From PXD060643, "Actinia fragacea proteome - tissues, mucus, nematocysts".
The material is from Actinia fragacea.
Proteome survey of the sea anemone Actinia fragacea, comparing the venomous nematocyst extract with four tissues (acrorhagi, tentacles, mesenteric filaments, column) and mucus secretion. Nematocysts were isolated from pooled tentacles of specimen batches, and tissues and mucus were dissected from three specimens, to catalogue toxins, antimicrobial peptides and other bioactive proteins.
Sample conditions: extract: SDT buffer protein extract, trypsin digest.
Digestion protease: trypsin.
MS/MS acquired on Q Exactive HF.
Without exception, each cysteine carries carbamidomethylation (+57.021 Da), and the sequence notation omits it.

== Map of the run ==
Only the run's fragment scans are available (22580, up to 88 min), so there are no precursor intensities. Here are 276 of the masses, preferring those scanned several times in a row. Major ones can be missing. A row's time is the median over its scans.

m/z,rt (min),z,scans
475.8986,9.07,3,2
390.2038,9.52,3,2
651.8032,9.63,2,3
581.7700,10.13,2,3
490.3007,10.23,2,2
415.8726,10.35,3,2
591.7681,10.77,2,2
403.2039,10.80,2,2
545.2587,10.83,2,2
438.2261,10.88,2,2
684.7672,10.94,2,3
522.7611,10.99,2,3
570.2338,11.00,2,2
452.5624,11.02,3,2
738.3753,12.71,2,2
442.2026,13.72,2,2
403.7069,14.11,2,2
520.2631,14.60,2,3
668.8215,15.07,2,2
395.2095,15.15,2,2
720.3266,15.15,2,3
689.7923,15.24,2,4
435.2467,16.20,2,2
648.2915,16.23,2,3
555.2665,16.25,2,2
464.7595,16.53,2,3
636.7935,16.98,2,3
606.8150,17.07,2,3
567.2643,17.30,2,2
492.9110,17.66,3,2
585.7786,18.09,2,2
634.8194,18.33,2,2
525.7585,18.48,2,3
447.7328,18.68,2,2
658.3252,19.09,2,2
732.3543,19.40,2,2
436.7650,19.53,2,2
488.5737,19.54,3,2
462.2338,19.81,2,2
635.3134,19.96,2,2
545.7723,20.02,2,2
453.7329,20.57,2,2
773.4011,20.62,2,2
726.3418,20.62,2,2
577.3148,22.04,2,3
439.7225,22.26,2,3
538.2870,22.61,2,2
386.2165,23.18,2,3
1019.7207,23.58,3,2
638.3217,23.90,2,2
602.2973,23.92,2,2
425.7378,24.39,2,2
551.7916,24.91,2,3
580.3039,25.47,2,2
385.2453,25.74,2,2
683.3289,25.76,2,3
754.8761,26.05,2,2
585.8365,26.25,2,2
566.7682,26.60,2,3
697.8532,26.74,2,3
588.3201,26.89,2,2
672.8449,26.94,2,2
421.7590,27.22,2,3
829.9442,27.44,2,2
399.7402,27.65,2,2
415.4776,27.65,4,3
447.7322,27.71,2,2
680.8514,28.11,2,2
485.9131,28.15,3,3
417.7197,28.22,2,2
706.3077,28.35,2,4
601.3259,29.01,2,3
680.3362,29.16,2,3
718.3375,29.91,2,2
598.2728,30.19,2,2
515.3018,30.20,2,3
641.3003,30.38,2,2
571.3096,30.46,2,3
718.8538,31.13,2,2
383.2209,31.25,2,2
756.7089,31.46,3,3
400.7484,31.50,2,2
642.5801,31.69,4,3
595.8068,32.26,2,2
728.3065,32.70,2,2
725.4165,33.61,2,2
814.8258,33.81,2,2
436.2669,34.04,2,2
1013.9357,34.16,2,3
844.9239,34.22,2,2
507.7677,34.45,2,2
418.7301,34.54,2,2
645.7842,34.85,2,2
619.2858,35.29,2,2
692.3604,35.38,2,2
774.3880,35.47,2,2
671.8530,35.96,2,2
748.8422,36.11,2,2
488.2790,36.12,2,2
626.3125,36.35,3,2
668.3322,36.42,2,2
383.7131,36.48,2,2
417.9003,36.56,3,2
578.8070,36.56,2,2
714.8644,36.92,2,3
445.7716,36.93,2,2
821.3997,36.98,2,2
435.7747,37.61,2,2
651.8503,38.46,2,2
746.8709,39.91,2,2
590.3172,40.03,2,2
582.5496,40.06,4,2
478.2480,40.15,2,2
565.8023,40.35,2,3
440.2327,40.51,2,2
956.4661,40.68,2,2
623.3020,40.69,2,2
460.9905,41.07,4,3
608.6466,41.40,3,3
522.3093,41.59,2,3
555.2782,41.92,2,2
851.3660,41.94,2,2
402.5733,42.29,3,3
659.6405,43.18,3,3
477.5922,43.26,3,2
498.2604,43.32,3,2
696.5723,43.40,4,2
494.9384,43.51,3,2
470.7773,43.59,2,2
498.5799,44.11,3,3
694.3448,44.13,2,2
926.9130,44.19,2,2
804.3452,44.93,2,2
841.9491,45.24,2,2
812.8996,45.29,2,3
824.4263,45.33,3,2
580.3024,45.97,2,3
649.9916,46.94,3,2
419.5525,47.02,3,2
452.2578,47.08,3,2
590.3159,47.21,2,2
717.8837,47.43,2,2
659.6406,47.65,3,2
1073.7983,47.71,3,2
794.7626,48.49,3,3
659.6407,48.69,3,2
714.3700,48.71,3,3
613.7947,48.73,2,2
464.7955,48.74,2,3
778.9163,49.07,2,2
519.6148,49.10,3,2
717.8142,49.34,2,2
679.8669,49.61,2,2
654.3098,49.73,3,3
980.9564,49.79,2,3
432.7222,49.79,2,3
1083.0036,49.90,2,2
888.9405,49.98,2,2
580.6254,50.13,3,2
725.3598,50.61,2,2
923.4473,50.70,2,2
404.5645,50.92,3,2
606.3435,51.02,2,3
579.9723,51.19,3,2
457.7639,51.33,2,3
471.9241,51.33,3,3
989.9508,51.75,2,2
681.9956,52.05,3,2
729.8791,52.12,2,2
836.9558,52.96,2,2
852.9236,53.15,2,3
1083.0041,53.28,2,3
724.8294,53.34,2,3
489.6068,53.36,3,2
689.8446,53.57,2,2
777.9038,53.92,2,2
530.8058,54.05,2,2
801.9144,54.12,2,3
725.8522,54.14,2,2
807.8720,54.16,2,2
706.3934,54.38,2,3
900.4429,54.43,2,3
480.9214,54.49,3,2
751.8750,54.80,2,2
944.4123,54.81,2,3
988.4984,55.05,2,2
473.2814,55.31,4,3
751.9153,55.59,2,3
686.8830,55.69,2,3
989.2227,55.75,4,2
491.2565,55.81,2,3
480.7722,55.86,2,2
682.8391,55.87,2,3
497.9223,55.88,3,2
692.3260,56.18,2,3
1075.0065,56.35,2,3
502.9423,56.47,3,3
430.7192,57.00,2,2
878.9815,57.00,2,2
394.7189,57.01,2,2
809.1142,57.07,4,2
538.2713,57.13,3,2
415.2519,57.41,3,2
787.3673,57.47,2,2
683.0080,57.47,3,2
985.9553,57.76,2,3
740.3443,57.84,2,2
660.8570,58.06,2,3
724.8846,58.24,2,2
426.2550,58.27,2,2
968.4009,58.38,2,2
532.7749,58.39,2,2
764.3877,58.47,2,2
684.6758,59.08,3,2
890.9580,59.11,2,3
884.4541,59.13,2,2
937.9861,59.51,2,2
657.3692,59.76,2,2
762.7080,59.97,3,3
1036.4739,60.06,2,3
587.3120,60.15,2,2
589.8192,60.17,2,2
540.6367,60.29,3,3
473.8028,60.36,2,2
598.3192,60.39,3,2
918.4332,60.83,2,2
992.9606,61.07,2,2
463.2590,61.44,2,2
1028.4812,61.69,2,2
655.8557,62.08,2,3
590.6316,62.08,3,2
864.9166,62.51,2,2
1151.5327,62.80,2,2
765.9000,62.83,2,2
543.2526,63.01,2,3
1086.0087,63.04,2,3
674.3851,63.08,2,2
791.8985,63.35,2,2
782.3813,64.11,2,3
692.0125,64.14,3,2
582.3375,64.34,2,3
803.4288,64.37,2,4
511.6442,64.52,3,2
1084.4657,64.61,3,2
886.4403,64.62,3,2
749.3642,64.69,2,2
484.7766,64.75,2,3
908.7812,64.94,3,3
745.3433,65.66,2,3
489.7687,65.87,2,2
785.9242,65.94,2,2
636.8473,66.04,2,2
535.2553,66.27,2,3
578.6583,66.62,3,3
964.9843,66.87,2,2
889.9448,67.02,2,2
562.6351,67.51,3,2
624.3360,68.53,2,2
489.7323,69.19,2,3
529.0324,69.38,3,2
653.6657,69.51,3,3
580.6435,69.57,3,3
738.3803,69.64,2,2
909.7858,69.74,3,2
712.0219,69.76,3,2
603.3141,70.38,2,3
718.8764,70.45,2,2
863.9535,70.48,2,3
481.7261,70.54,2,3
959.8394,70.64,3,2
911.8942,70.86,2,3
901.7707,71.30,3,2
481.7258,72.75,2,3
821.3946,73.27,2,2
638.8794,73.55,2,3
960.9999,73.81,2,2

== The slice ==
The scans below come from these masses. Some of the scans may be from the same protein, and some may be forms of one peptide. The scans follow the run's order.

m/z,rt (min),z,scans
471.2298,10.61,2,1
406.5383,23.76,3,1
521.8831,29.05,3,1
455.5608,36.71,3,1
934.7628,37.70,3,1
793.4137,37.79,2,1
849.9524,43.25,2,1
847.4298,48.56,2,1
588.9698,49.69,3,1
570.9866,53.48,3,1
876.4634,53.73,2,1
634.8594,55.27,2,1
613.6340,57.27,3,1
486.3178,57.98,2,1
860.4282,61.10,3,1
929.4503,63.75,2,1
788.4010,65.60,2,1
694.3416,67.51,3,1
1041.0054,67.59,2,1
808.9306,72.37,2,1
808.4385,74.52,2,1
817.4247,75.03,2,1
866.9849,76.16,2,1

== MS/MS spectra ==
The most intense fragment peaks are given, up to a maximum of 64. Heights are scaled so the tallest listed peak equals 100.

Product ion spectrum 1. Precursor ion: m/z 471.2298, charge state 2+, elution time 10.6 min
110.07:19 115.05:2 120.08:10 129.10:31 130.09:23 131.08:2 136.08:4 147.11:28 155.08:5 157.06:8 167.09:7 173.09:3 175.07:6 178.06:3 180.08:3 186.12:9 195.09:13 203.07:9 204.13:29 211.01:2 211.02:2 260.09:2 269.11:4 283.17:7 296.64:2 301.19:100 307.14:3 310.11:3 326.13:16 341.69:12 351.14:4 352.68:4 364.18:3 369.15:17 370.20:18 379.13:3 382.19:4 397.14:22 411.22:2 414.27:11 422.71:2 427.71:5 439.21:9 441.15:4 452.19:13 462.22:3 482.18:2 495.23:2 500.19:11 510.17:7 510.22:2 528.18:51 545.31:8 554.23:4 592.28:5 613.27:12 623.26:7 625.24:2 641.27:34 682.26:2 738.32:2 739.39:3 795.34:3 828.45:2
Identified fragments:
110.07  H immonium
129.10  y1-H2O
130.09  y1-NH3
147.11  y1
155.08  internal PG
167.09  internal GH-CO
175.07  a2
186.12  y2-H2O
195.09  internal GH
203.07  b2
204.13  y2
260.09  b3
269.11  internal HM
283.17  y3-H2O
301.19  y3
310.11  internal DGH
326.13  internal GHM
341.69  y6++
369.15  a4
370.20  y7++
379.13  b4-H2O
382.19  internal HMI
397.14  b4
414.27  y4
427.71  y8++
439.21  internal GHMI
441.15  internal DGHM
462.22  precursor-H2O++
500.19  a5
510.17  b5-H2O
528.18  b5
545.31  y5
613.27  a6
623.26  b6-H2O
641.27  b6
738.32  b7
739.39  y7
795.34  b8
Hits: {"SDGHMIPGK": "99%"}
Protein: Natterin-4-like (LOC116306141, A0A6P8IY19, Actinia tenebrosa)

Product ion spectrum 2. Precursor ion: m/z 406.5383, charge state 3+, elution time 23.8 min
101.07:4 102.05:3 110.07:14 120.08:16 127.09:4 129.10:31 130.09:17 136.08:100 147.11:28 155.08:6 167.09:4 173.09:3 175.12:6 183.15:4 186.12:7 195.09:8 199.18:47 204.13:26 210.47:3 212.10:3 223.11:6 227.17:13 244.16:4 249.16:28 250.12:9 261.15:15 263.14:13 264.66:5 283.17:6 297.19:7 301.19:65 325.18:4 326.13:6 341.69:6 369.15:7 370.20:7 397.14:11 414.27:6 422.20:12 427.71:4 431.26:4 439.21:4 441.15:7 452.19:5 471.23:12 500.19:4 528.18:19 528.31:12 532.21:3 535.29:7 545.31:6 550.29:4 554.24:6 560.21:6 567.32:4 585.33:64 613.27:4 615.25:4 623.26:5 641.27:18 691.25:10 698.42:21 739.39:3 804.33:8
Against scan 1, the neutral mass is about 276.15 Da heavier. Recurring here: that scan's y2, y3, y4, y5, y6++, y7, y7++ and y8++. Shifted by that mass: that scan's b5 to 804.33 (b7 here).
Identified fragments:
110.07  H immonium
127.09  internal PG-CO
129.10  y1-H2O
130.09  y1-NH3
136.08  Y immonium
147.11  y1
155.08  internal PG
167.09  internal GH-CO
186.12  y2-H2O
195.09  internal GH
204.13  y2
249.16  a2
283.17  y3-H2O
301.19  y3
326.13  internal GHM
341.69  y6++
370.20  y7++
397.14  internal SDGH
414.27  y4
427.71  y8++
439.21  internal GHMI
441.15  internal DGHM
471.23  y9++
545.31  y5
739.39  y7
804.33  b7
Hits: {"LYSDGHMIPGK": "99%"}
Protein: Natterin-4-like (LOC116306141, A0A6P8IY19, Actinia tenebrosa)

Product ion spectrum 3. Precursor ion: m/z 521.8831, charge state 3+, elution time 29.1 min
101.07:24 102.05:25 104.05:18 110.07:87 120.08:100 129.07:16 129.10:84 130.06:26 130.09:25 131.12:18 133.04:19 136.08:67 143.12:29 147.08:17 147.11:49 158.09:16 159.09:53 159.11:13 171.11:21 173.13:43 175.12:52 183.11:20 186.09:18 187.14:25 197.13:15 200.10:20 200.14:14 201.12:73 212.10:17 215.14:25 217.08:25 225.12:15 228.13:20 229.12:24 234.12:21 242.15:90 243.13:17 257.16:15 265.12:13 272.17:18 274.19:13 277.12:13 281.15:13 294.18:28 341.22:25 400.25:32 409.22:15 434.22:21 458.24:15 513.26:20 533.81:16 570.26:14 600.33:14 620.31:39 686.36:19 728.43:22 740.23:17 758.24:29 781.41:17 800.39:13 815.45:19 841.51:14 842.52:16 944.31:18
Identified fragments:
102.05  E immonium
110.07  H immonium
133.04  C(cam) immonium
158.09  y1-NH3
159.09  W immonium
175.12  y1
217.08  a2
257.16  y2-NH3
274.19  y2
434.22  y3
620.31  y5
740.23  b6-H2O
758.24  b6
944.31  b7
Hits: {"DECHSEWVSCVR": "85%"}
Protein: Small ribosomal subunit protein RACK1 (LOC116294139, A0A6P8HXZ7, Actinia tenebrosa)

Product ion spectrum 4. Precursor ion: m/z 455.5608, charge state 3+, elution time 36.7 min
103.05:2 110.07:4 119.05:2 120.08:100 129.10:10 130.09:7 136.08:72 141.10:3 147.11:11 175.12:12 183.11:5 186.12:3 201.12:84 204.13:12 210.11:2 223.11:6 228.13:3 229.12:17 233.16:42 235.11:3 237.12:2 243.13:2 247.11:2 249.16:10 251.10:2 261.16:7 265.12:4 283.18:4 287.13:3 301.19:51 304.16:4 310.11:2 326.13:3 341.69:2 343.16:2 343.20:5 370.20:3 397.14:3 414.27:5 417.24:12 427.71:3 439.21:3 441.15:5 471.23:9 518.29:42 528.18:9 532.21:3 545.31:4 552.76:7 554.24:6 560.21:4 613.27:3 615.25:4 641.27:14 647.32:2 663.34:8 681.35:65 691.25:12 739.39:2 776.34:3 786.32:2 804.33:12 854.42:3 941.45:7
Relative to scan 2, the neutral mass is about 147.07 Da heavier. Recurring here: that scan's y3, y4, y5, y6++, y7, y7++, y8++ and y9++.
Identified fragments:
110.07  H immonium
120.08  F immonium
129.10  y1-H2O
130.09  y1-NH3
136.08  Y immonium
147.11  y1
186.12  y2-H2O
204.13  y2
223.11  internal YS-CO
233.16  a2
251.10  internal YS
261.16  b2
283.18  y3-H2O
301.19  y3
310.11  internal DGH
326.13  internal GHM
341.69  y6++
370.20  y7++
397.14  internal SDGH
414.27  y4
427.71  y8++
439.21  internal GHMI
441.15  internal DGHM
471.23  y9++
545.31  y5
552.76  y10++
739.39  y7
854.42  y8
941.45  y9
Hits: {"FLYSDGHMIPGK": "99%"}
Protein: Natterin-4-like (LOC116306141, A0A6P8IY19, Actinia tenebrosa)

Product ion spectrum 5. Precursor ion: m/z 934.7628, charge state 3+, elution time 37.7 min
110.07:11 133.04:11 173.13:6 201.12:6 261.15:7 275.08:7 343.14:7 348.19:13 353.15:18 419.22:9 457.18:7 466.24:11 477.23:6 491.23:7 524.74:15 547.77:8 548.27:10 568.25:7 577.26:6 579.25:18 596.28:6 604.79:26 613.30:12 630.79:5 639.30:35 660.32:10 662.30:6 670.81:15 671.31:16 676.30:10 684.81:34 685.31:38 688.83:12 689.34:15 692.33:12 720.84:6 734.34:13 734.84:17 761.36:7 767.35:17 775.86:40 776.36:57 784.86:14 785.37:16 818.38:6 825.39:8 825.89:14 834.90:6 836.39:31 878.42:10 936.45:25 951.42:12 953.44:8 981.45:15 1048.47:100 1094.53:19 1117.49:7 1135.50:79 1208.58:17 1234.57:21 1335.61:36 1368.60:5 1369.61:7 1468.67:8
Identified fragments:
110.07  H immonium
133.04  C(cam) immonium
173.13  internal VT-CO
201.12  internal VT
261.15  y3
275.08  internal NC
348.19  y4
353.15  b3
419.22  y5
466.24  b4
491.23  b9++
524.74  y11++
547.77  b10++
548.27  b10++ isotope
568.25  y12++
579.25  y6
596.28  b11-NH3++
604.79  b11++
660.32  b6
676.30  b12-NH3++
684.81  b12++
685.31  b12++ isotope
692.33  y7
734.34  b13++
734.84  b13++ isotope
761.36  b7
775.86  b14-H2O++
776.36  b14-H2O++ isotope
784.86  b14++
785.37  b14++ isotope
825.39  b15-H2O++
825.89  b15-H2O++ isotope
836.39  y9
951.42  y10
981.45  b9
1048.47  y11
1094.53  b10
1117.49  y12-H2O
1135.50  y12
1208.58  b11
1234.57  y13
1335.61  y14
1368.60  b12
1369.61  b12 isotope
Hits: {"TNHIGHTGYLNCVTVSPDGSLCASGGK": "90%"}
Protein: Small ribosomal subunit protein RACK1 (LOC116294139, A0A6P8HXZ7, Actinia tenebrosa)

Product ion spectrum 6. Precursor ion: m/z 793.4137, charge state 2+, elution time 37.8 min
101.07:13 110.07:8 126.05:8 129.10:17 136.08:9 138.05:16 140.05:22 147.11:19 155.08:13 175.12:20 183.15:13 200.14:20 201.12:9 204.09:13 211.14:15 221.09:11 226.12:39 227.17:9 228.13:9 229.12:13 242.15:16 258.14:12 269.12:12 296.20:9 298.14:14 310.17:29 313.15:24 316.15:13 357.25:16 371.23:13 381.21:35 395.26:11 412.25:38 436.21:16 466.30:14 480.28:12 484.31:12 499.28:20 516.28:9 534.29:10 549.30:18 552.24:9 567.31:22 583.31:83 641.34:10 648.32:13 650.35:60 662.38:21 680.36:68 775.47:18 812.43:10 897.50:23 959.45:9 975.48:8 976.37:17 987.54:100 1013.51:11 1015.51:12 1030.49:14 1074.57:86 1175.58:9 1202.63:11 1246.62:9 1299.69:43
Identified fragments:
101.07  Q immonium
155.08  b2-H2O
175.12  y1
269.12  b3-H2O
313.15  internal TNP
436.21  y4
549.30  y5
641.34  y12-H2O++
650.35  y12++
662.38  y6
775.47  y7
987.54  y9
1074.57  y10
1202.63  y11
1299.69  y12
Hits: {"ATNPQSPDIILSSSR": "99%"}
Protein: Small ribosomal subunit protein RACK1 (LOC116294139, A0A6P8HXZ7, Actinia tenebrosa)

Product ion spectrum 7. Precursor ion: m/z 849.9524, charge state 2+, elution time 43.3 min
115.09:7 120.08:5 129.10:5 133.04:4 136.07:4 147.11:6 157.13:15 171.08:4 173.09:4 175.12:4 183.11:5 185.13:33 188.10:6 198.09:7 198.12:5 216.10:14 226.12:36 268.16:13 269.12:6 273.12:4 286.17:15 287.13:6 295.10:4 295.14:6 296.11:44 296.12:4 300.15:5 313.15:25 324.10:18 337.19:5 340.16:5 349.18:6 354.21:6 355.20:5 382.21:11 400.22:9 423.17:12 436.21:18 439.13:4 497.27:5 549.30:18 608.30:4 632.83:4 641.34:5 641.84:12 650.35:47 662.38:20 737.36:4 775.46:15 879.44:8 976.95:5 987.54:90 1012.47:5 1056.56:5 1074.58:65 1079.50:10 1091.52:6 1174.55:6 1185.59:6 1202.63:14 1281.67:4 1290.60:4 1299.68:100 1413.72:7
Relative to scan 6, this peptide measures about 113.08 Da heavier. Shared peaks include that scan's y5, y6, y7, y9, y10, y11, y12 and y12++.
Identified fragments:
157.13  a2
173.09  internal AT
175.12  y1
185.13  b2
188.10  internal TN-CO
198.09  internal TN-H2O
198.12  internal PQ-CO
216.10  internal TN
226.12  internal PQ
268.16  b3-H2O
269.12  internal ATN-H2O
286.17  b3
287.13  internal ATN
295.14  internal TNP-H2O
313.15  internal TNP
340.16  internal NPQ
349.18  y3
382.21  b4-H2O
400.22  b4
436.21  y4
497.27  b5
549.30  y5
608.30  b6-NH3
641.34  y12-H2O++
641.84  y12-NH3++
650.35  y12++
662.38  y6
775.46  y7
987.54  y9
1056.56  y10-H2O
1074.58  y10
1202.63  y11
1281.67  y12-H2O
1299.68  y12
1413.72  y13
Hits: {"IATNPQSPDIILSSSR": "99%"}
Protein: Small ribosomal subunit protein RACK1 (LOC116294139, A0A6P8HXZ7, Actinia tenebrosa)

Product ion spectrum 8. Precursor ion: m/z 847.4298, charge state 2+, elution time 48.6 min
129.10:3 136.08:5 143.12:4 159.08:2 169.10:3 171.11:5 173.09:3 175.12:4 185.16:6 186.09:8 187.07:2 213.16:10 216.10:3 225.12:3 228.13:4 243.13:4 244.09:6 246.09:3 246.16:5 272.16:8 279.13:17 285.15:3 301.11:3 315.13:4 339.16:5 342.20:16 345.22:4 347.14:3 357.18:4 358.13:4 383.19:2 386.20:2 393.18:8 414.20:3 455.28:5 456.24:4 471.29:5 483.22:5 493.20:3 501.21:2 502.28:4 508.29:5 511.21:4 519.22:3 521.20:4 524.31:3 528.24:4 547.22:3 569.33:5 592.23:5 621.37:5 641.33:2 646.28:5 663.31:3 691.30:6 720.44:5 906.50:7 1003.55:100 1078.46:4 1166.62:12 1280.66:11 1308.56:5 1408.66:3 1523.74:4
Identified fragments:
136.08  Y immonium
143.12  a2
159.08  internal GE-CO
171.11  b2
175.12  y1
185.16  internal VL-CO
186.09  internal AGG
187.07  internal GE
213.16  internal VL
216.10  internal EN-CO
228.13  b3
244.09  internal EN
246.16  y2
285.15  b4
301.11  internal GEN
315.13  internal AGGE
342.20  internal EVL
345.22  y3
358.13  internal GGEN
383.19  internal PGEV
386.20  a5
414.20  b5
502.28  y9++
508.29  y4
511.21  b6-NH3
528.24  b6
621.37  y5
663.31  a7
691.30  b7
720.44  y6
906.50  y8
1003.55  y9
1166.62  y10
1280.66  y11
1523.74  y14
Hits: {"VAGGENYPGEVLYVAR": "99%"}
Protein: Natterin-4-like (LOC116306141, A0A6P8IY19, Actinia tenebrosa)

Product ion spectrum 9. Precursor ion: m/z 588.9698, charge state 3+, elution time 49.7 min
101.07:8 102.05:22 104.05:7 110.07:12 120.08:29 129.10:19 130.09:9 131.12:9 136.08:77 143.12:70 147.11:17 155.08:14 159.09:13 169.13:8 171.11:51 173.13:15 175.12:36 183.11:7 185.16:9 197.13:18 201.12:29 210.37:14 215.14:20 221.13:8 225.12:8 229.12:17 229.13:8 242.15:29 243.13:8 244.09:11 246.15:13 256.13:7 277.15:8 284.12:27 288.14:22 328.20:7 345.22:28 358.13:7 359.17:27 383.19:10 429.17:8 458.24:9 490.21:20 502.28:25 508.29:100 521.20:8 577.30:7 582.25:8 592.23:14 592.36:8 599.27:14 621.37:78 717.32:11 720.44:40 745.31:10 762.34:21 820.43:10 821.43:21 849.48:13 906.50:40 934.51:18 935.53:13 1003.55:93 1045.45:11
Against scan 8, this peptide measures about 71.04 Da heavier. The peaks in common include that scan's y2, y3, y4, y5, y6, y8, y9 and y9++. Moved by the same mass: scan 8's b2 to 242.15 (b3 here), b6 to 599.27 (b7 here), b7 to 762.34 (b8 here).
Identified fragments:
102.05  E immonium
136.08  Y immonium
143.12  a2
155.08  internal PG
171.11  b2
175.12  y1
201.12  internal EV-CO
229.12  internal EV
229.13  y2-NH3
242.15  b3
244.09  internal EN
246.15  y2
277.15  internal LY
284.12  internal PGE
328.20  y3-NH3
345.22  y3
358.13  internal GGEN
383.19  internal PGEV
502.28  y9++
508.29  y4
582.25  b7-NH3
599.27  b7
621.37  y5
720.44  y6
745.31  b8-NH3
762.34  b8
849.48  y7
906.50  y8
1003.55  y9
1045.45  b11
Hits: {"AVAGGENYPGEVLYVAR": "99%"}
Protein: Natterin-4-like (LOC116306141, A0A6P8IY19, Actinia tenebrosa)

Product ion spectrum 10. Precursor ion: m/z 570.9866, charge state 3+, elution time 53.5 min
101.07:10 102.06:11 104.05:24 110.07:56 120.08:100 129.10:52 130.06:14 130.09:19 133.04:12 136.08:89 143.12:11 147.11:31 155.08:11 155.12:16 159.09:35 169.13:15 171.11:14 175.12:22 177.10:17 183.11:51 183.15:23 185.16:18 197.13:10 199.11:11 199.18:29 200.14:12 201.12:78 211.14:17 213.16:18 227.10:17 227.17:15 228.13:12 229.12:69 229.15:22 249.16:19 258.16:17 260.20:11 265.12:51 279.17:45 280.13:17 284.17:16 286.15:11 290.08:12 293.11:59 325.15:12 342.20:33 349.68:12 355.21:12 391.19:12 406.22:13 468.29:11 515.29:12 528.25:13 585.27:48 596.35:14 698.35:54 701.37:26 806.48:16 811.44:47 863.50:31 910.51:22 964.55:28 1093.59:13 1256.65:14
Identified fragments:
101.07  Q immonium
102.06  E immonium
110.07  H immonium
129.10  y1-H2O
130.09  y1-NH3
136.08  Y immonium
147.11  y1
201.12  a2
229.12  b2
284.17  y2
342.20  b3
355.21  y3
468.29  y4
596.35  y5
806.48  y7
863.50  y8
964.55  y9
1093.59  y10
1256.65  y11
Hits: {"IDLIYETGPIQIAHK": "99%"}
Protein: Uridylate-specific endoribonuclease (LOC116293595, A0A6P8HW80, Actinia tenebrosa)

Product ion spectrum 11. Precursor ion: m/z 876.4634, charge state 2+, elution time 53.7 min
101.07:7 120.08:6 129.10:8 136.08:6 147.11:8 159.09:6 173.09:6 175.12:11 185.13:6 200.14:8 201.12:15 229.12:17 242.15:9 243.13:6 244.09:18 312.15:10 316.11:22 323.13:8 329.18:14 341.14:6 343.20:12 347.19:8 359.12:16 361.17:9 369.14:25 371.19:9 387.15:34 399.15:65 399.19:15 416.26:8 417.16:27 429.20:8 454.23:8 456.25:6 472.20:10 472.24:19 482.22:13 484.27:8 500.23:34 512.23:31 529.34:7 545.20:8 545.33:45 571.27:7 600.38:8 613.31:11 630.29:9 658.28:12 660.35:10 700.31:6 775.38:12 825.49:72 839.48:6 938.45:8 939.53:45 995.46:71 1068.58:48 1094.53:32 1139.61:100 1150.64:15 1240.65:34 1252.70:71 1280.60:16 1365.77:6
Identified fragments:
101.07  Q immonium
173.09  a2
175.12  y1
185.13  internal IA
201.12  internal DI-CO
229.12  internal DI
242.15  internal LQ
244.09  internal EN
323.13  internal ENP-H2O
341.14  internal ENP
369.14  b4-H2O
371.19  internal AADI
387.15  b4
416.26  y3
472.24  a5
482.22  b5-H2O
500.23  b5
529.34  y4
600.38  y5
613.31  b6
825.49  y7
939.53  y8
1068.58  y9
1139.61  y10
1252.70  y11
1365.77  y12
Hits: {"EAADIIAENPQALQLR": "90%"}
Protein: a variant or close relative of Mechanosensory protein 2-like (LOC116304172, A0A6P8IS53, Actinia tenebrosa)

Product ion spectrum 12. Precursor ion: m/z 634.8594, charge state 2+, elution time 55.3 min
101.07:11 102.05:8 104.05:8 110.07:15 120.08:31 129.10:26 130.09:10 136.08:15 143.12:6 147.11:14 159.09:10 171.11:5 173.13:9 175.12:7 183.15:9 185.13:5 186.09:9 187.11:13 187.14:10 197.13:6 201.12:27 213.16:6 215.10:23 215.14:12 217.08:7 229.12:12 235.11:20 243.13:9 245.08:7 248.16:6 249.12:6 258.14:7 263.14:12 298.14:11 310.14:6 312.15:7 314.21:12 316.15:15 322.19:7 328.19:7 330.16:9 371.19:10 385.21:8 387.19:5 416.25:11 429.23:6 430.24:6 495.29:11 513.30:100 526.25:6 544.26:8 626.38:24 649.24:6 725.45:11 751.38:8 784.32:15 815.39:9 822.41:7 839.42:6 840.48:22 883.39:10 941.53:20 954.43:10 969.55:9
Identified fragments:
129.10  y1-H2O
130.09  y1-NH3
147.11  y1
187.11  a2
215.10  b2
248.16  y2
298.14  internal TDV-H2O
312.15  internal DLT-H2O
316.15  internal TDV
328.19  b3
330.16  internal DLT
416.25  y4
429.23  b4
495.29  y5-H2O
513.30  y5
526.25  b5-H2O
544.26  b5
626.38  y6
725.45  y7
840.48  y8
941.53  y9
Hits: {"VDLTDVLPPATK": "99%"}
Protein: U4/U6 small nuclear ribonucleoprotein Prp31 (LOC116288402, A0A6P8H6R8, Actinia tenebrosa)

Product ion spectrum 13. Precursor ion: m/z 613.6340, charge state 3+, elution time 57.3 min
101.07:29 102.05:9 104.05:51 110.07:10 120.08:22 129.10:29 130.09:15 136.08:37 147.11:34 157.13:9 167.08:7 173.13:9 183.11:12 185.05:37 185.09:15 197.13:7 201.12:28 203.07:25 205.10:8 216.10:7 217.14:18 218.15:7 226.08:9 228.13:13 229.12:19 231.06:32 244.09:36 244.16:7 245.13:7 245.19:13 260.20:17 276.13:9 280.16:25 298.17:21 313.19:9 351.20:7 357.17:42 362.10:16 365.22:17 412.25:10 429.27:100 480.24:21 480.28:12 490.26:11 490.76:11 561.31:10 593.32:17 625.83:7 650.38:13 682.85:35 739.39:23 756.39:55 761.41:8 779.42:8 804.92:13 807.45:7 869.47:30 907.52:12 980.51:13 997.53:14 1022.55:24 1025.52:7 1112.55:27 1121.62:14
Identified fragments:
102.05  E immonium
104.05  M immonium
129.10  y1-H2O
130.09  y1-NH3
136.08  Y immonium
147.11  y1
203.07  a2
228.13  internal GLG
231.06  b2
260.20  y2
357.17  internal INE
362.10  b3
480.28  y4
561.31  y10++
625.83  y11++
650.38  y6
682.85  y12++
739.39  y13++
761.41  y7-H2O
779.42  y7
804.92  y14++
907.52  y8
1022.55  y9
1121.62  y10
Hits: {"DDMINEVDKEGLGYIK": "99%"}
Protein: Calmodulin-like protein 12 (LOC116305655, A0A6P8IVY0, Actinia tenebrosa)

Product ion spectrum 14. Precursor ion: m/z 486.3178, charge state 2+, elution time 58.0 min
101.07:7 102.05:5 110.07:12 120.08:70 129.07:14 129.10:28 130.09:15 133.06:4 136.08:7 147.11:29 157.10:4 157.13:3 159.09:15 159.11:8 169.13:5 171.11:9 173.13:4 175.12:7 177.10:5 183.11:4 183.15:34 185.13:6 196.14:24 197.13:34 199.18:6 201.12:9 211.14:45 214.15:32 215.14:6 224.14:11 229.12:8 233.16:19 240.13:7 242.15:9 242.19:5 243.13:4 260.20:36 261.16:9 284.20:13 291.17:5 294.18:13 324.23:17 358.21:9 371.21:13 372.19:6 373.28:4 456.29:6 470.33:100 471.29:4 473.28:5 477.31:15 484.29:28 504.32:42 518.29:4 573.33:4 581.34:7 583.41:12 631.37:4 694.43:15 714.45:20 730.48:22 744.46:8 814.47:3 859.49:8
Identified fragments:
101.07  a1
120.08  F immonium
129.10  y1-H2O
130.09  y1-NH3
147.11  y1
214.15  a2
224.14  b2-H2O
242.15  b2
242.19  y2-H2O
260.20  y2
324.23  internal PII
358.21  internal LFP
371.21  b3-H2O
372.19  b3-NH3
373.28  y3
471.29  internal LFPI
477.31  precursor-H2O++
581.34  b5-H2O
583.41  y5
694.43  b6-H2O
730.48  y6
Hits: {"QLFPIILK": "85%", "QLFIPILK": "15%"}
Protein: Oncoprotein-induced transcript 3 protein-like isoform X1 (LOC116294983, A0A6P8I0Z5, Actinia tenebrosa)

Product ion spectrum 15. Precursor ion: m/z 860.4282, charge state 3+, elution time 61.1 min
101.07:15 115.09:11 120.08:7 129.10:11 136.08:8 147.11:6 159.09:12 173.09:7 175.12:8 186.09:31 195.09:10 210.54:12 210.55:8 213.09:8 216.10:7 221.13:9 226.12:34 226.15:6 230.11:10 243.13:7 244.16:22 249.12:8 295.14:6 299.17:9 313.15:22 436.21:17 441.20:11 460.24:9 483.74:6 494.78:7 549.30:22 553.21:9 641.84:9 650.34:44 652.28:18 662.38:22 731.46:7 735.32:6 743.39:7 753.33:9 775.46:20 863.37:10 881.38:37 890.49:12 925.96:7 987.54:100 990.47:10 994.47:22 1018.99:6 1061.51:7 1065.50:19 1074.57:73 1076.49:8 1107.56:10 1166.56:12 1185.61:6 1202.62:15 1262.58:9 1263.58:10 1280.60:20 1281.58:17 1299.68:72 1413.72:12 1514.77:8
Relative to scan 7, the neutral mass is about 880.37 Da heavier. The peaks in common include scan 7's y6, y7, y9, y10, y11, y12, y12++ and y13. Moved by the same mass: scan 7's b2 to 1065.50 (b10 here), b3 to 1166.56 (b11 here), b4 to 1280.60 (b12 here).
Identified fragments:
101.07  Q immonium
159.09  W immonium
173.09  internal AT
175.12  y1
195.09  b2
213.09  internal PD
216.10  internal TN
226.12  internal PQ
230.11  internal TQ
295.14  internal TNP-H2O
313.15  internal TNP
436.21  y4
441.20  b8++
549.30  y5
553.21  b5
641.84  y12-NH3++
650.34  y12++
652.28  b6
662.38  y6
735.32  b7-H2O
753.33  b7
775.46  y7
863.37  b8-H2O
881.38  b8
890.49  y8
987.54  y9
994.47  b9
1065.50  b10
1074.57  y10
1166.56  b11
1185.61  y11-NH3
1202.62  y11
1262.58  b12-H2O
1263.58  b12-NH3
1280.60  b12
1299.68  y12
1413.72  y13
1514.77  y14
Hits: {"GHN[+0.9840]GWVTQIATNPQSPDIILSSSR": "85%"}
Protein: Small ribosomal subunit protein RACK1 (LOC116294139, A0A6P8HXZ7, Actinia tenebrosa)

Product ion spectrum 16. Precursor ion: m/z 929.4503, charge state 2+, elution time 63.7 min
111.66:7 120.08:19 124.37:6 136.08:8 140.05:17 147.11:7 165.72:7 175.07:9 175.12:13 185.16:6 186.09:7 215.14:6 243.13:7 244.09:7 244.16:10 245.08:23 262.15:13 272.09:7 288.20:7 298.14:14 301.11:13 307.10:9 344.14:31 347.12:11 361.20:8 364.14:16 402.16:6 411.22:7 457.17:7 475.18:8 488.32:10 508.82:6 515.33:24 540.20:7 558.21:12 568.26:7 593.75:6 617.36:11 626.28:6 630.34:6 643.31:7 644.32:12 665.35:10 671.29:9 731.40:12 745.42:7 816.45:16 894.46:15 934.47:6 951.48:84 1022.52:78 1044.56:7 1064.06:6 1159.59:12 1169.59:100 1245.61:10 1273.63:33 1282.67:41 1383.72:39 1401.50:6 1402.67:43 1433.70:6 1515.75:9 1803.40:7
Identified fragments:
120.08  F immonium
136.08  Y immonium
175.07  b2
175.12  y1
186.09  internal GQ
215.14  internal TL
272.09  b3-H2O
288.20  y2
301.11  internal DGQ
347.12  b4
402.16  internal DGQT
457.17  b5-H2O
475.18  b5
515.33  y4
558.21  b6-H2O
671.29  b7-H2O
731.40  y6
894.46  y7
934.47  y8-NH3
951.48  y8
1022.52  y9
1169.59  y10
1282.67  y11
1383.72  y12
Hits: {"SSDGQTLFAGYTDNLIR": "99%"}
Protein: Small ribosomal subunit protein RACK1 (LOC116294139, A0A6P8HXZ7, Actinia tenebrosa)

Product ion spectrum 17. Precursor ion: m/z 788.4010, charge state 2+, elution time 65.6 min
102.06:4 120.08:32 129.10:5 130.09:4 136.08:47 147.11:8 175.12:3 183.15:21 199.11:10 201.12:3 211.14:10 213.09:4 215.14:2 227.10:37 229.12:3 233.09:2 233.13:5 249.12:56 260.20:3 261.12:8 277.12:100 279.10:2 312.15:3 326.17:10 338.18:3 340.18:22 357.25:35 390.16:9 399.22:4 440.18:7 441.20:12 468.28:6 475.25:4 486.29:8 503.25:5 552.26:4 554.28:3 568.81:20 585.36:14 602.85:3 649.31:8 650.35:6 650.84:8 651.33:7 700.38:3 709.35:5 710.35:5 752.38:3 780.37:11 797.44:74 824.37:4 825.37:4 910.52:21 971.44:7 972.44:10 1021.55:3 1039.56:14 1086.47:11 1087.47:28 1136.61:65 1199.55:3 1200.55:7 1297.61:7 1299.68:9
Identified fragments:
102.06  E immonium
120.08  F immonium
129.10  y1-H2O
130.09  y1-NH3
136.08  Y immonium
147.11  y1
183.15  internal LP-CO
199.11  internal PE-CO
201.12  internal VE-CO
211.14  internal LP
213.09  internal PD
227.10  internal PE
229.12  internal VE
233.13  internal YP-CO
249.12  a2
260.20  y2
261.12  internal YP
277.12  b2
312.15  internal PDV
326.17  internal LPD
340.18  internal PEL
357.25  y3
390.16  internal EYP
399.22  y7++
440.18  b3
441.20  internal PDVE
468.28  y4-H2O
486.29  y4
503.25  internal YPEL
552.26  internal PELPD
568.81  y10++
585.36  y5
650.35  y11++
650.84  y11++ isotope
651.33  internal PELPDV
700.38  y6
797.44  y7
910.52  y8
1021.55  y9-H2O
1039.56  y9
1136.61  y10
1299.68  y11
Hits: {"FEYPELPDVEPLK": "99%"}
Protein: Natterin-4-like (LOC116306141, A0A6P8IY19, Actinia tenebrosa)

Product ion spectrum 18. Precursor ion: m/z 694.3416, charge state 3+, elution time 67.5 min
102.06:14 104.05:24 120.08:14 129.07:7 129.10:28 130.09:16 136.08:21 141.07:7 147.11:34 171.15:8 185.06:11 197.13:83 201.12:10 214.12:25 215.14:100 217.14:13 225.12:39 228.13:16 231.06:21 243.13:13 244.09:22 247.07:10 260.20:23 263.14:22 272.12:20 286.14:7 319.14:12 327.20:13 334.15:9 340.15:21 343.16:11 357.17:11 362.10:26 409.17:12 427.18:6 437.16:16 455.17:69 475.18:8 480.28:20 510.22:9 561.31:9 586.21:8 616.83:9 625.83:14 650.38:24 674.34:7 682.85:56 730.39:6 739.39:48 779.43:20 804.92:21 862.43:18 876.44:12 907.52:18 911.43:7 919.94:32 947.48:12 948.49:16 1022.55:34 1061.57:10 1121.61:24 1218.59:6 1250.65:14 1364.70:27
Relative to scan 13, this peptide measures about 242.12 Da heavier. The peaks in common include scan 13's y8, y9, y10, y10++, y11++, y12++, y13++ and y14++.
Identified fragments:
102.06  a1
104.05  M immonium
129.10  y1-H2O
130.09  y1-NH3
136.08  Y immonium
147.11  y1
215.14  a2
225.12  b2-H2O
228.13  internal IN
231.06  internal DD
243.13  b2
244.09  internal NE
247.07  internal DM
260.20  y2
340.15  b3-H2O
343.16  internal NEV
357.17  internal INE
362.10  internal DDM
455.17  b4-H2O
475.18  internal LDDM
480.28  y4
561.31  y10++
586.21  b5-H2O
616.83  y11-H2O++
625.83  y11++
650.38  y6
674.34  y12-NH3++
682.85  y12++
730.39  y13-H2O++
739.39  y13++
779.43  y7
804.92  y14++
862.43  y15++
907.52  y8
919.94  y16++
1022.55  y9
1121.61  y10
1250.65  y11
1364.70  y12
Hits: {"ELDDMINEVDKEGLGYIK": "99%"}
Protein: Calmodulin-like protein 12 (LOC116305655, A0A6P8IVY0, Actinia tenebrosa)

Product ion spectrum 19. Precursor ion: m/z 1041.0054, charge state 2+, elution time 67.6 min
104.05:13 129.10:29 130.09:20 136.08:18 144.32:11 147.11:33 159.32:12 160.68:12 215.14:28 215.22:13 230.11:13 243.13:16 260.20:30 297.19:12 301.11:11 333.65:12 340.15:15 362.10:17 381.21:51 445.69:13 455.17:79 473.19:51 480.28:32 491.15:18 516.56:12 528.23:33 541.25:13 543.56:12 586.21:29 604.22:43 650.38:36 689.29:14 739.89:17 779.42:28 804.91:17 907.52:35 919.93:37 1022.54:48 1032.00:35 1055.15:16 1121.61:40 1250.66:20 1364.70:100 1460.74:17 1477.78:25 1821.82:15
The same neutral mass as scan 18, at another charge and at about the same time. Shared peaks include scan 18's y7, y8, y9, y10, y11, y12, y14++ and y16++.
Identified fragments:
104.05  M immonium
129.10  y1-H2O
130.09  y1-NH3
136.08  Y immonium
147.11  y1
215.14  a2
243.13  b2
260.20  y2
340.15  b3-H2O
362.10  internal DDM
455.17  b4-H2O
473.19  b4
480.28  y4
586.21  b5-H2O
604.22  b5
650.38  y6
779.42  y7
804.91  y14++
907.52  y8
919.93  y16++
1022.54  y9
1032.00  precursor-H2O++
1121.61  y10
1250.66  y11
1364.70  y12
1460.74  y13-NH3
1477.78  y13
1821.82  b16
Hits: {"ELDDMINEVDKEGLGYIK": "99%"}
Protein: Calmodulin-like protein 12 (LOC116305655, A0A6P8IVY0, Actinia tenebrosa)

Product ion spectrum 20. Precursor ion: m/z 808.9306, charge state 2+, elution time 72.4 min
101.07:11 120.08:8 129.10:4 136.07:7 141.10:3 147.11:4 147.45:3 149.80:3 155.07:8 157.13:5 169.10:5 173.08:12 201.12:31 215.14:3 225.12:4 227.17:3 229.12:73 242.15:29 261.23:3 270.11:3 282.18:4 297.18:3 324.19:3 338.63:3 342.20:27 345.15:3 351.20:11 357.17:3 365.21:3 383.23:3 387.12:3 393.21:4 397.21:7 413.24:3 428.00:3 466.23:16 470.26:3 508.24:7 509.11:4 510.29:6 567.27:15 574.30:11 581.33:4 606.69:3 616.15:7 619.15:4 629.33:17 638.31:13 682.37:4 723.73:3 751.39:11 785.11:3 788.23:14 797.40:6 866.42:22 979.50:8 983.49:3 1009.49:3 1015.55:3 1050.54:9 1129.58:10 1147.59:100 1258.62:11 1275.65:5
Identified fragments:
101.07  Q immonium
120.08  F immonium
129.10  y1-H2O
141.10  internal PA-CO
147.11  y1
169.10  internal PA
201.12  a2
227.17  internal LI
229.12  b2
242.15  internal IQ
282.18  internal PAI
324.19  b3-H2O
342.20  b3
351.20  y3
397.21  internal PAID
413.24  internal AIDL
466.23  y4
470.26  b4
510.29  internal PAIDL
567.27  y5
574.30  y11++
581.33  internal PAIDLA
629.33  y12-H2O++
638.31  y6
751.39  y7
866.42  y8
979.50  y9
1050.54  y10
1129.58  y11-H2O
1147.59  y11
1258.62  y12-NH3
1275.65  y12
Hits: {"DLIQPAIDLATN[+0.9840]GFK": "99%"}
Protein: Glutathione hydrolase 1 proenzyme-like (LOC116304789, A0A6P8ITA0, Actinia tenebrosa)

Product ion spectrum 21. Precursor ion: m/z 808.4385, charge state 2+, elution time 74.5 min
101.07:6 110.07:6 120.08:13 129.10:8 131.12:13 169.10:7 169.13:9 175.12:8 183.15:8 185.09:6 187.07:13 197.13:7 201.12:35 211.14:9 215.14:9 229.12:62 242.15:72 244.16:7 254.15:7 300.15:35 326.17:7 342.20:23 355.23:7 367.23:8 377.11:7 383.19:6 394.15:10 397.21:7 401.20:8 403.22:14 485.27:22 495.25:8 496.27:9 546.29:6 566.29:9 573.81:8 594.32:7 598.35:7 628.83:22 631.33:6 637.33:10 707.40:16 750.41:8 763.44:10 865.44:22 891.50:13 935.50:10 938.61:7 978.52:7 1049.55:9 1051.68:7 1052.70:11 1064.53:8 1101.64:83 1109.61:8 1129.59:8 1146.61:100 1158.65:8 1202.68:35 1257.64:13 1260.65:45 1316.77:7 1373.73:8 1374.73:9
Compared with scan 20, this peptide measures about 0.98 Da lighter. Shared peaks include scan 20's b2 and b3. Shifted by that mass: scan 20's y5 to 566.29, y6 to 637.33, y7 to 750.41, y8 to 865.44, y9 to 978.52.
Identified fragments:
101.07  Q immonium
120.08  F immonium
129.10  y1-H2O
201.12  a2
229.12  b2
300.15  internal AID
342.20  b3
355.23  internal LIQ
397.21  internal PAID
401.20  internal DLAT
566.29  y5
573.81  y11++
628.83  y12-H2O++
637.33  y6
750.41  y7
865.44  y8
978.52  y9
1049.55  y10
1129.59  y11-NH3
1146.61  y11
1257.64  y12-NH3
Hits: {"DLIQPAIDLATNGFK": "99%"}
Protein: Glutathione hydrolase 1 proenzyme-like (LOC116304789, A0A6P8ITA0, Actinia tenebrosa)

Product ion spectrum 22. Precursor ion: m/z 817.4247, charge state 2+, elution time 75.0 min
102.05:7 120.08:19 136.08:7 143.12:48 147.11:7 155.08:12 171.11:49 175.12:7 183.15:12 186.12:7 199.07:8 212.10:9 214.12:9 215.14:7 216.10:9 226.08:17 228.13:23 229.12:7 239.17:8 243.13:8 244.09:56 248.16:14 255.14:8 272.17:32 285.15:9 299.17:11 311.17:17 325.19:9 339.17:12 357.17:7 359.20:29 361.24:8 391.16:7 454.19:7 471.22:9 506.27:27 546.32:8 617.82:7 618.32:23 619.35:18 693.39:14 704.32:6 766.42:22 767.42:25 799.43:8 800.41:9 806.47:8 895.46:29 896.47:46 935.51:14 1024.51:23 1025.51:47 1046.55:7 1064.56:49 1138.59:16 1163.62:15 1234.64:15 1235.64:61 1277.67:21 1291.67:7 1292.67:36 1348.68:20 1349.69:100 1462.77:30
Identified fragments:
102.05  a1
120.08  F immonium
147.11  y1
216.10  a2
226.08  b2-H2O
244.09  b2
248.16  y2
299.17  internal NAI
339.17  b3-H2O
357.17  b3
361.24  y3
454.19  b4-NH3
471.22  b4
546.32  y5
693.39  y6
806.47  y7
935.51  y8
1046.55  y9-H2O
1064.56  y9
1163.62  y10
1277.67  y11
Hits: {"ENINVEEIFNAITK": "99%"}
Protein: Ras-related protein Rab-35 (LOC116306315, A0A6P8IYG2, Actinia tenebrosa)

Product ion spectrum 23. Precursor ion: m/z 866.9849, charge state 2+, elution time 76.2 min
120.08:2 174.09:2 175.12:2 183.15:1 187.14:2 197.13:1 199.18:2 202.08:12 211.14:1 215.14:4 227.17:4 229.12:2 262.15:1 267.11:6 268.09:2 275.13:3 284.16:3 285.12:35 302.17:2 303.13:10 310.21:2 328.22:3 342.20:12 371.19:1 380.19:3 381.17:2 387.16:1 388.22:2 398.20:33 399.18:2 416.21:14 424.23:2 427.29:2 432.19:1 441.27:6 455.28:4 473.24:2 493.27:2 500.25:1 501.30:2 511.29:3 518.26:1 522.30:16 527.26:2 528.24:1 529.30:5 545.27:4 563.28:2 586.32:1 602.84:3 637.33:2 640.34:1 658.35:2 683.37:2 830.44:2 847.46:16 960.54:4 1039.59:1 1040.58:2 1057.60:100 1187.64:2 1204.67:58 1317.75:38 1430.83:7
Identified fragments:
120.08  F immonium
174.09  a2
175.12  y1
183.15  internal PL-CO
187.14  internal TI-CO
197.13  internal TI-H2O
199.18  internal II-CO
202.08  b2
211.14  internal PL
215.14  internal TI
227.17  internal II
229.12  internal ID
262.15  y2
275.13  a3
284.16  internal STI-H2O
285.12  b3-H2O
302.17  internal STI
303.13  b3
310.21  internal TII-H2O
328.22  internal TII
388.22  a4
398.20  b4-H2O
399.18  b4-NH3
416.21  b4
424.23  y7++
473.24  internal PIDF
501.30  a5
511.29  b5-H2O
522.30  y4
529.30  b5
586.32  internal PIDFI
602.84  y10++
637.33  y5
658.35  b6-H2O
683.37  internal PLPIDF
830.44  y7-NH3
847.46  y7
960.54  y8
1039.59  y9-H2O
1040.58  y9-NH3
1057.60  y9
1187.64  y10-NH3
1204.67  y10
1317.75  y11
1430.83  y12
Hits: {"NSTIIFPLPIDFISR": "99%"}
Protein: Mechanosensory protein 2-like (LOC116304172, A0A6P8IS53, Actinia tenebrosa)

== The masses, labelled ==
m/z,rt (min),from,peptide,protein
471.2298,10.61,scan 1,SDGHMIPGK,Natterin-4-like (A0A6P8IY19)
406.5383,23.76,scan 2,LYSDGHMIPGK,Natterin-4-like (A0A6P8IY19)
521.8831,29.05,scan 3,DECHSEWVSCVR,Small ribosomal subunit protein RACK1 (A0A6P8HXZ7)
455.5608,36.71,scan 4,FLYSDGHMIPGK,Natterin-4-like (A0A6P8IY19)
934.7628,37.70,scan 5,TNHIGHTGYLNCVTVSPDGSLCASGGK,Small ribosomal subunit protein RACK1 (A0A6P8HXZ7)
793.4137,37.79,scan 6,ATNPQSPDIILSSSR,Small ribosomal subunit protein RACK1 (A0A6P8HXZ7)
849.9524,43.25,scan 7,IATNPQSPDIILSSSR,Small ribosomal subunit protein RACK1 (A0A6P8HXZ7)
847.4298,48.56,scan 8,VAGGENYPGEVLYVAR,Natterin-4-like (A0A6P8IY19)
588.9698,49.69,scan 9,AVAGGENYPGEVLYVAR,Natterin-4-like (A0A6P8IY19)
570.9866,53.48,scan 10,IDLIYETGPIQIAHK,Uridylate-specific endoribonuclease (A0A6P8HW80)
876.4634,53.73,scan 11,EAADIIAENPQALQLR,a variant or close relative of Mechanosensory protein 2-like (A0A6P8IS53)
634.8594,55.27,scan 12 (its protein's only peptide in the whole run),VDLTDVLPPATK,U4/U6 small nuclear ribonucleoprotein Prp31 (A0A6P8H6R8) (rests on one peptide)
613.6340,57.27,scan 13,DDMINEVDKEGLGYIK,Calmodulin-like protein 12 (A0A6P8IVY0)
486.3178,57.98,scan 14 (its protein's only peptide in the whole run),QLFPIILK,Oncoprotein-induced transcript 3 protein-like isoform X1 (A0A6P8I0Z5) (rests on one peptide)
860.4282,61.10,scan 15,GHN[+0.9840]GWVTQIATNPQSPDIILSSSR,Small ribosomal subunit protein RACK1 (A0A6P8HXZ7)
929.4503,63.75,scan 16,SSDGQTLFAGYTDNLIR,Small ribosomal subunit protein RACK1 (A0A6P8HXZ7)
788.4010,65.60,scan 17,FEYPELPDVEPLK,Natterin-4-like (A0A6P8IY19)
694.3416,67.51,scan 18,ELDDMINEVDKEGLGYIK,Calmodulin-like protein 12 (A0A6P8IVY0)
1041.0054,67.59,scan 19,ELDDMINEVDKEGLGYIK,Calmodulin-like protein 12 (A0A6P8IVY0)
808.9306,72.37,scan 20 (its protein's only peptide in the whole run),DLIQPAIDLATN[+0.9840]GFK,Glutathione hydrolase 1 proenzyme-like (A0A6P8ITA0) (rests on one peptide)
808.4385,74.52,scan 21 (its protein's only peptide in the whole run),DLIQPAIDLATNGFK,Glutathione hydrolase 1 proenzyme-like (A0A6P8ITA0) (rests on one peptide)
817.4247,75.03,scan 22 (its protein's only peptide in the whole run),ENINVEEIFNAITK,Ras-related protein Rab-35 (A0A6P8IYG2) (rests on one peptide)
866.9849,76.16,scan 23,NSTIIFPLPIDFISR,Mechanosensory protein 2-like (A0A6P8IS53)

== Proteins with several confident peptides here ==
- Scans 1, 2, 4, 8, 9 and 17: 6 peptides of Natterin-4-like (LOC116306141, A0A6P8IY19, Actinia tenebrosa). These scans cover residues 41-57, 132-143 and 184-196 of its 204 residues.
- Scans 3, 5, 6, 7, 15 and 16: 6 peptides of Small ribosomal subunit protein RACK1 (LOC116294139, A0A6P8HXZ7, Actinia tenebrosa). These scans cover residues 13-36, 144-155, 186-212 and 292-308 of its 315 residues.
- Scans 11 and 23: 2 peptides of Mechanosensory protein 2-like (LOC116304172, A0A6P8IS53, Actinia tenebrosa) or of its close relatives.
- Scans 13, 18 and 19: 2 peptides of Calmodulin-like protein 12 (LOC116305655, A0A6P8IVY0, Actinia tenebrosa). These scans cover residues 229-246 of its 327 residues.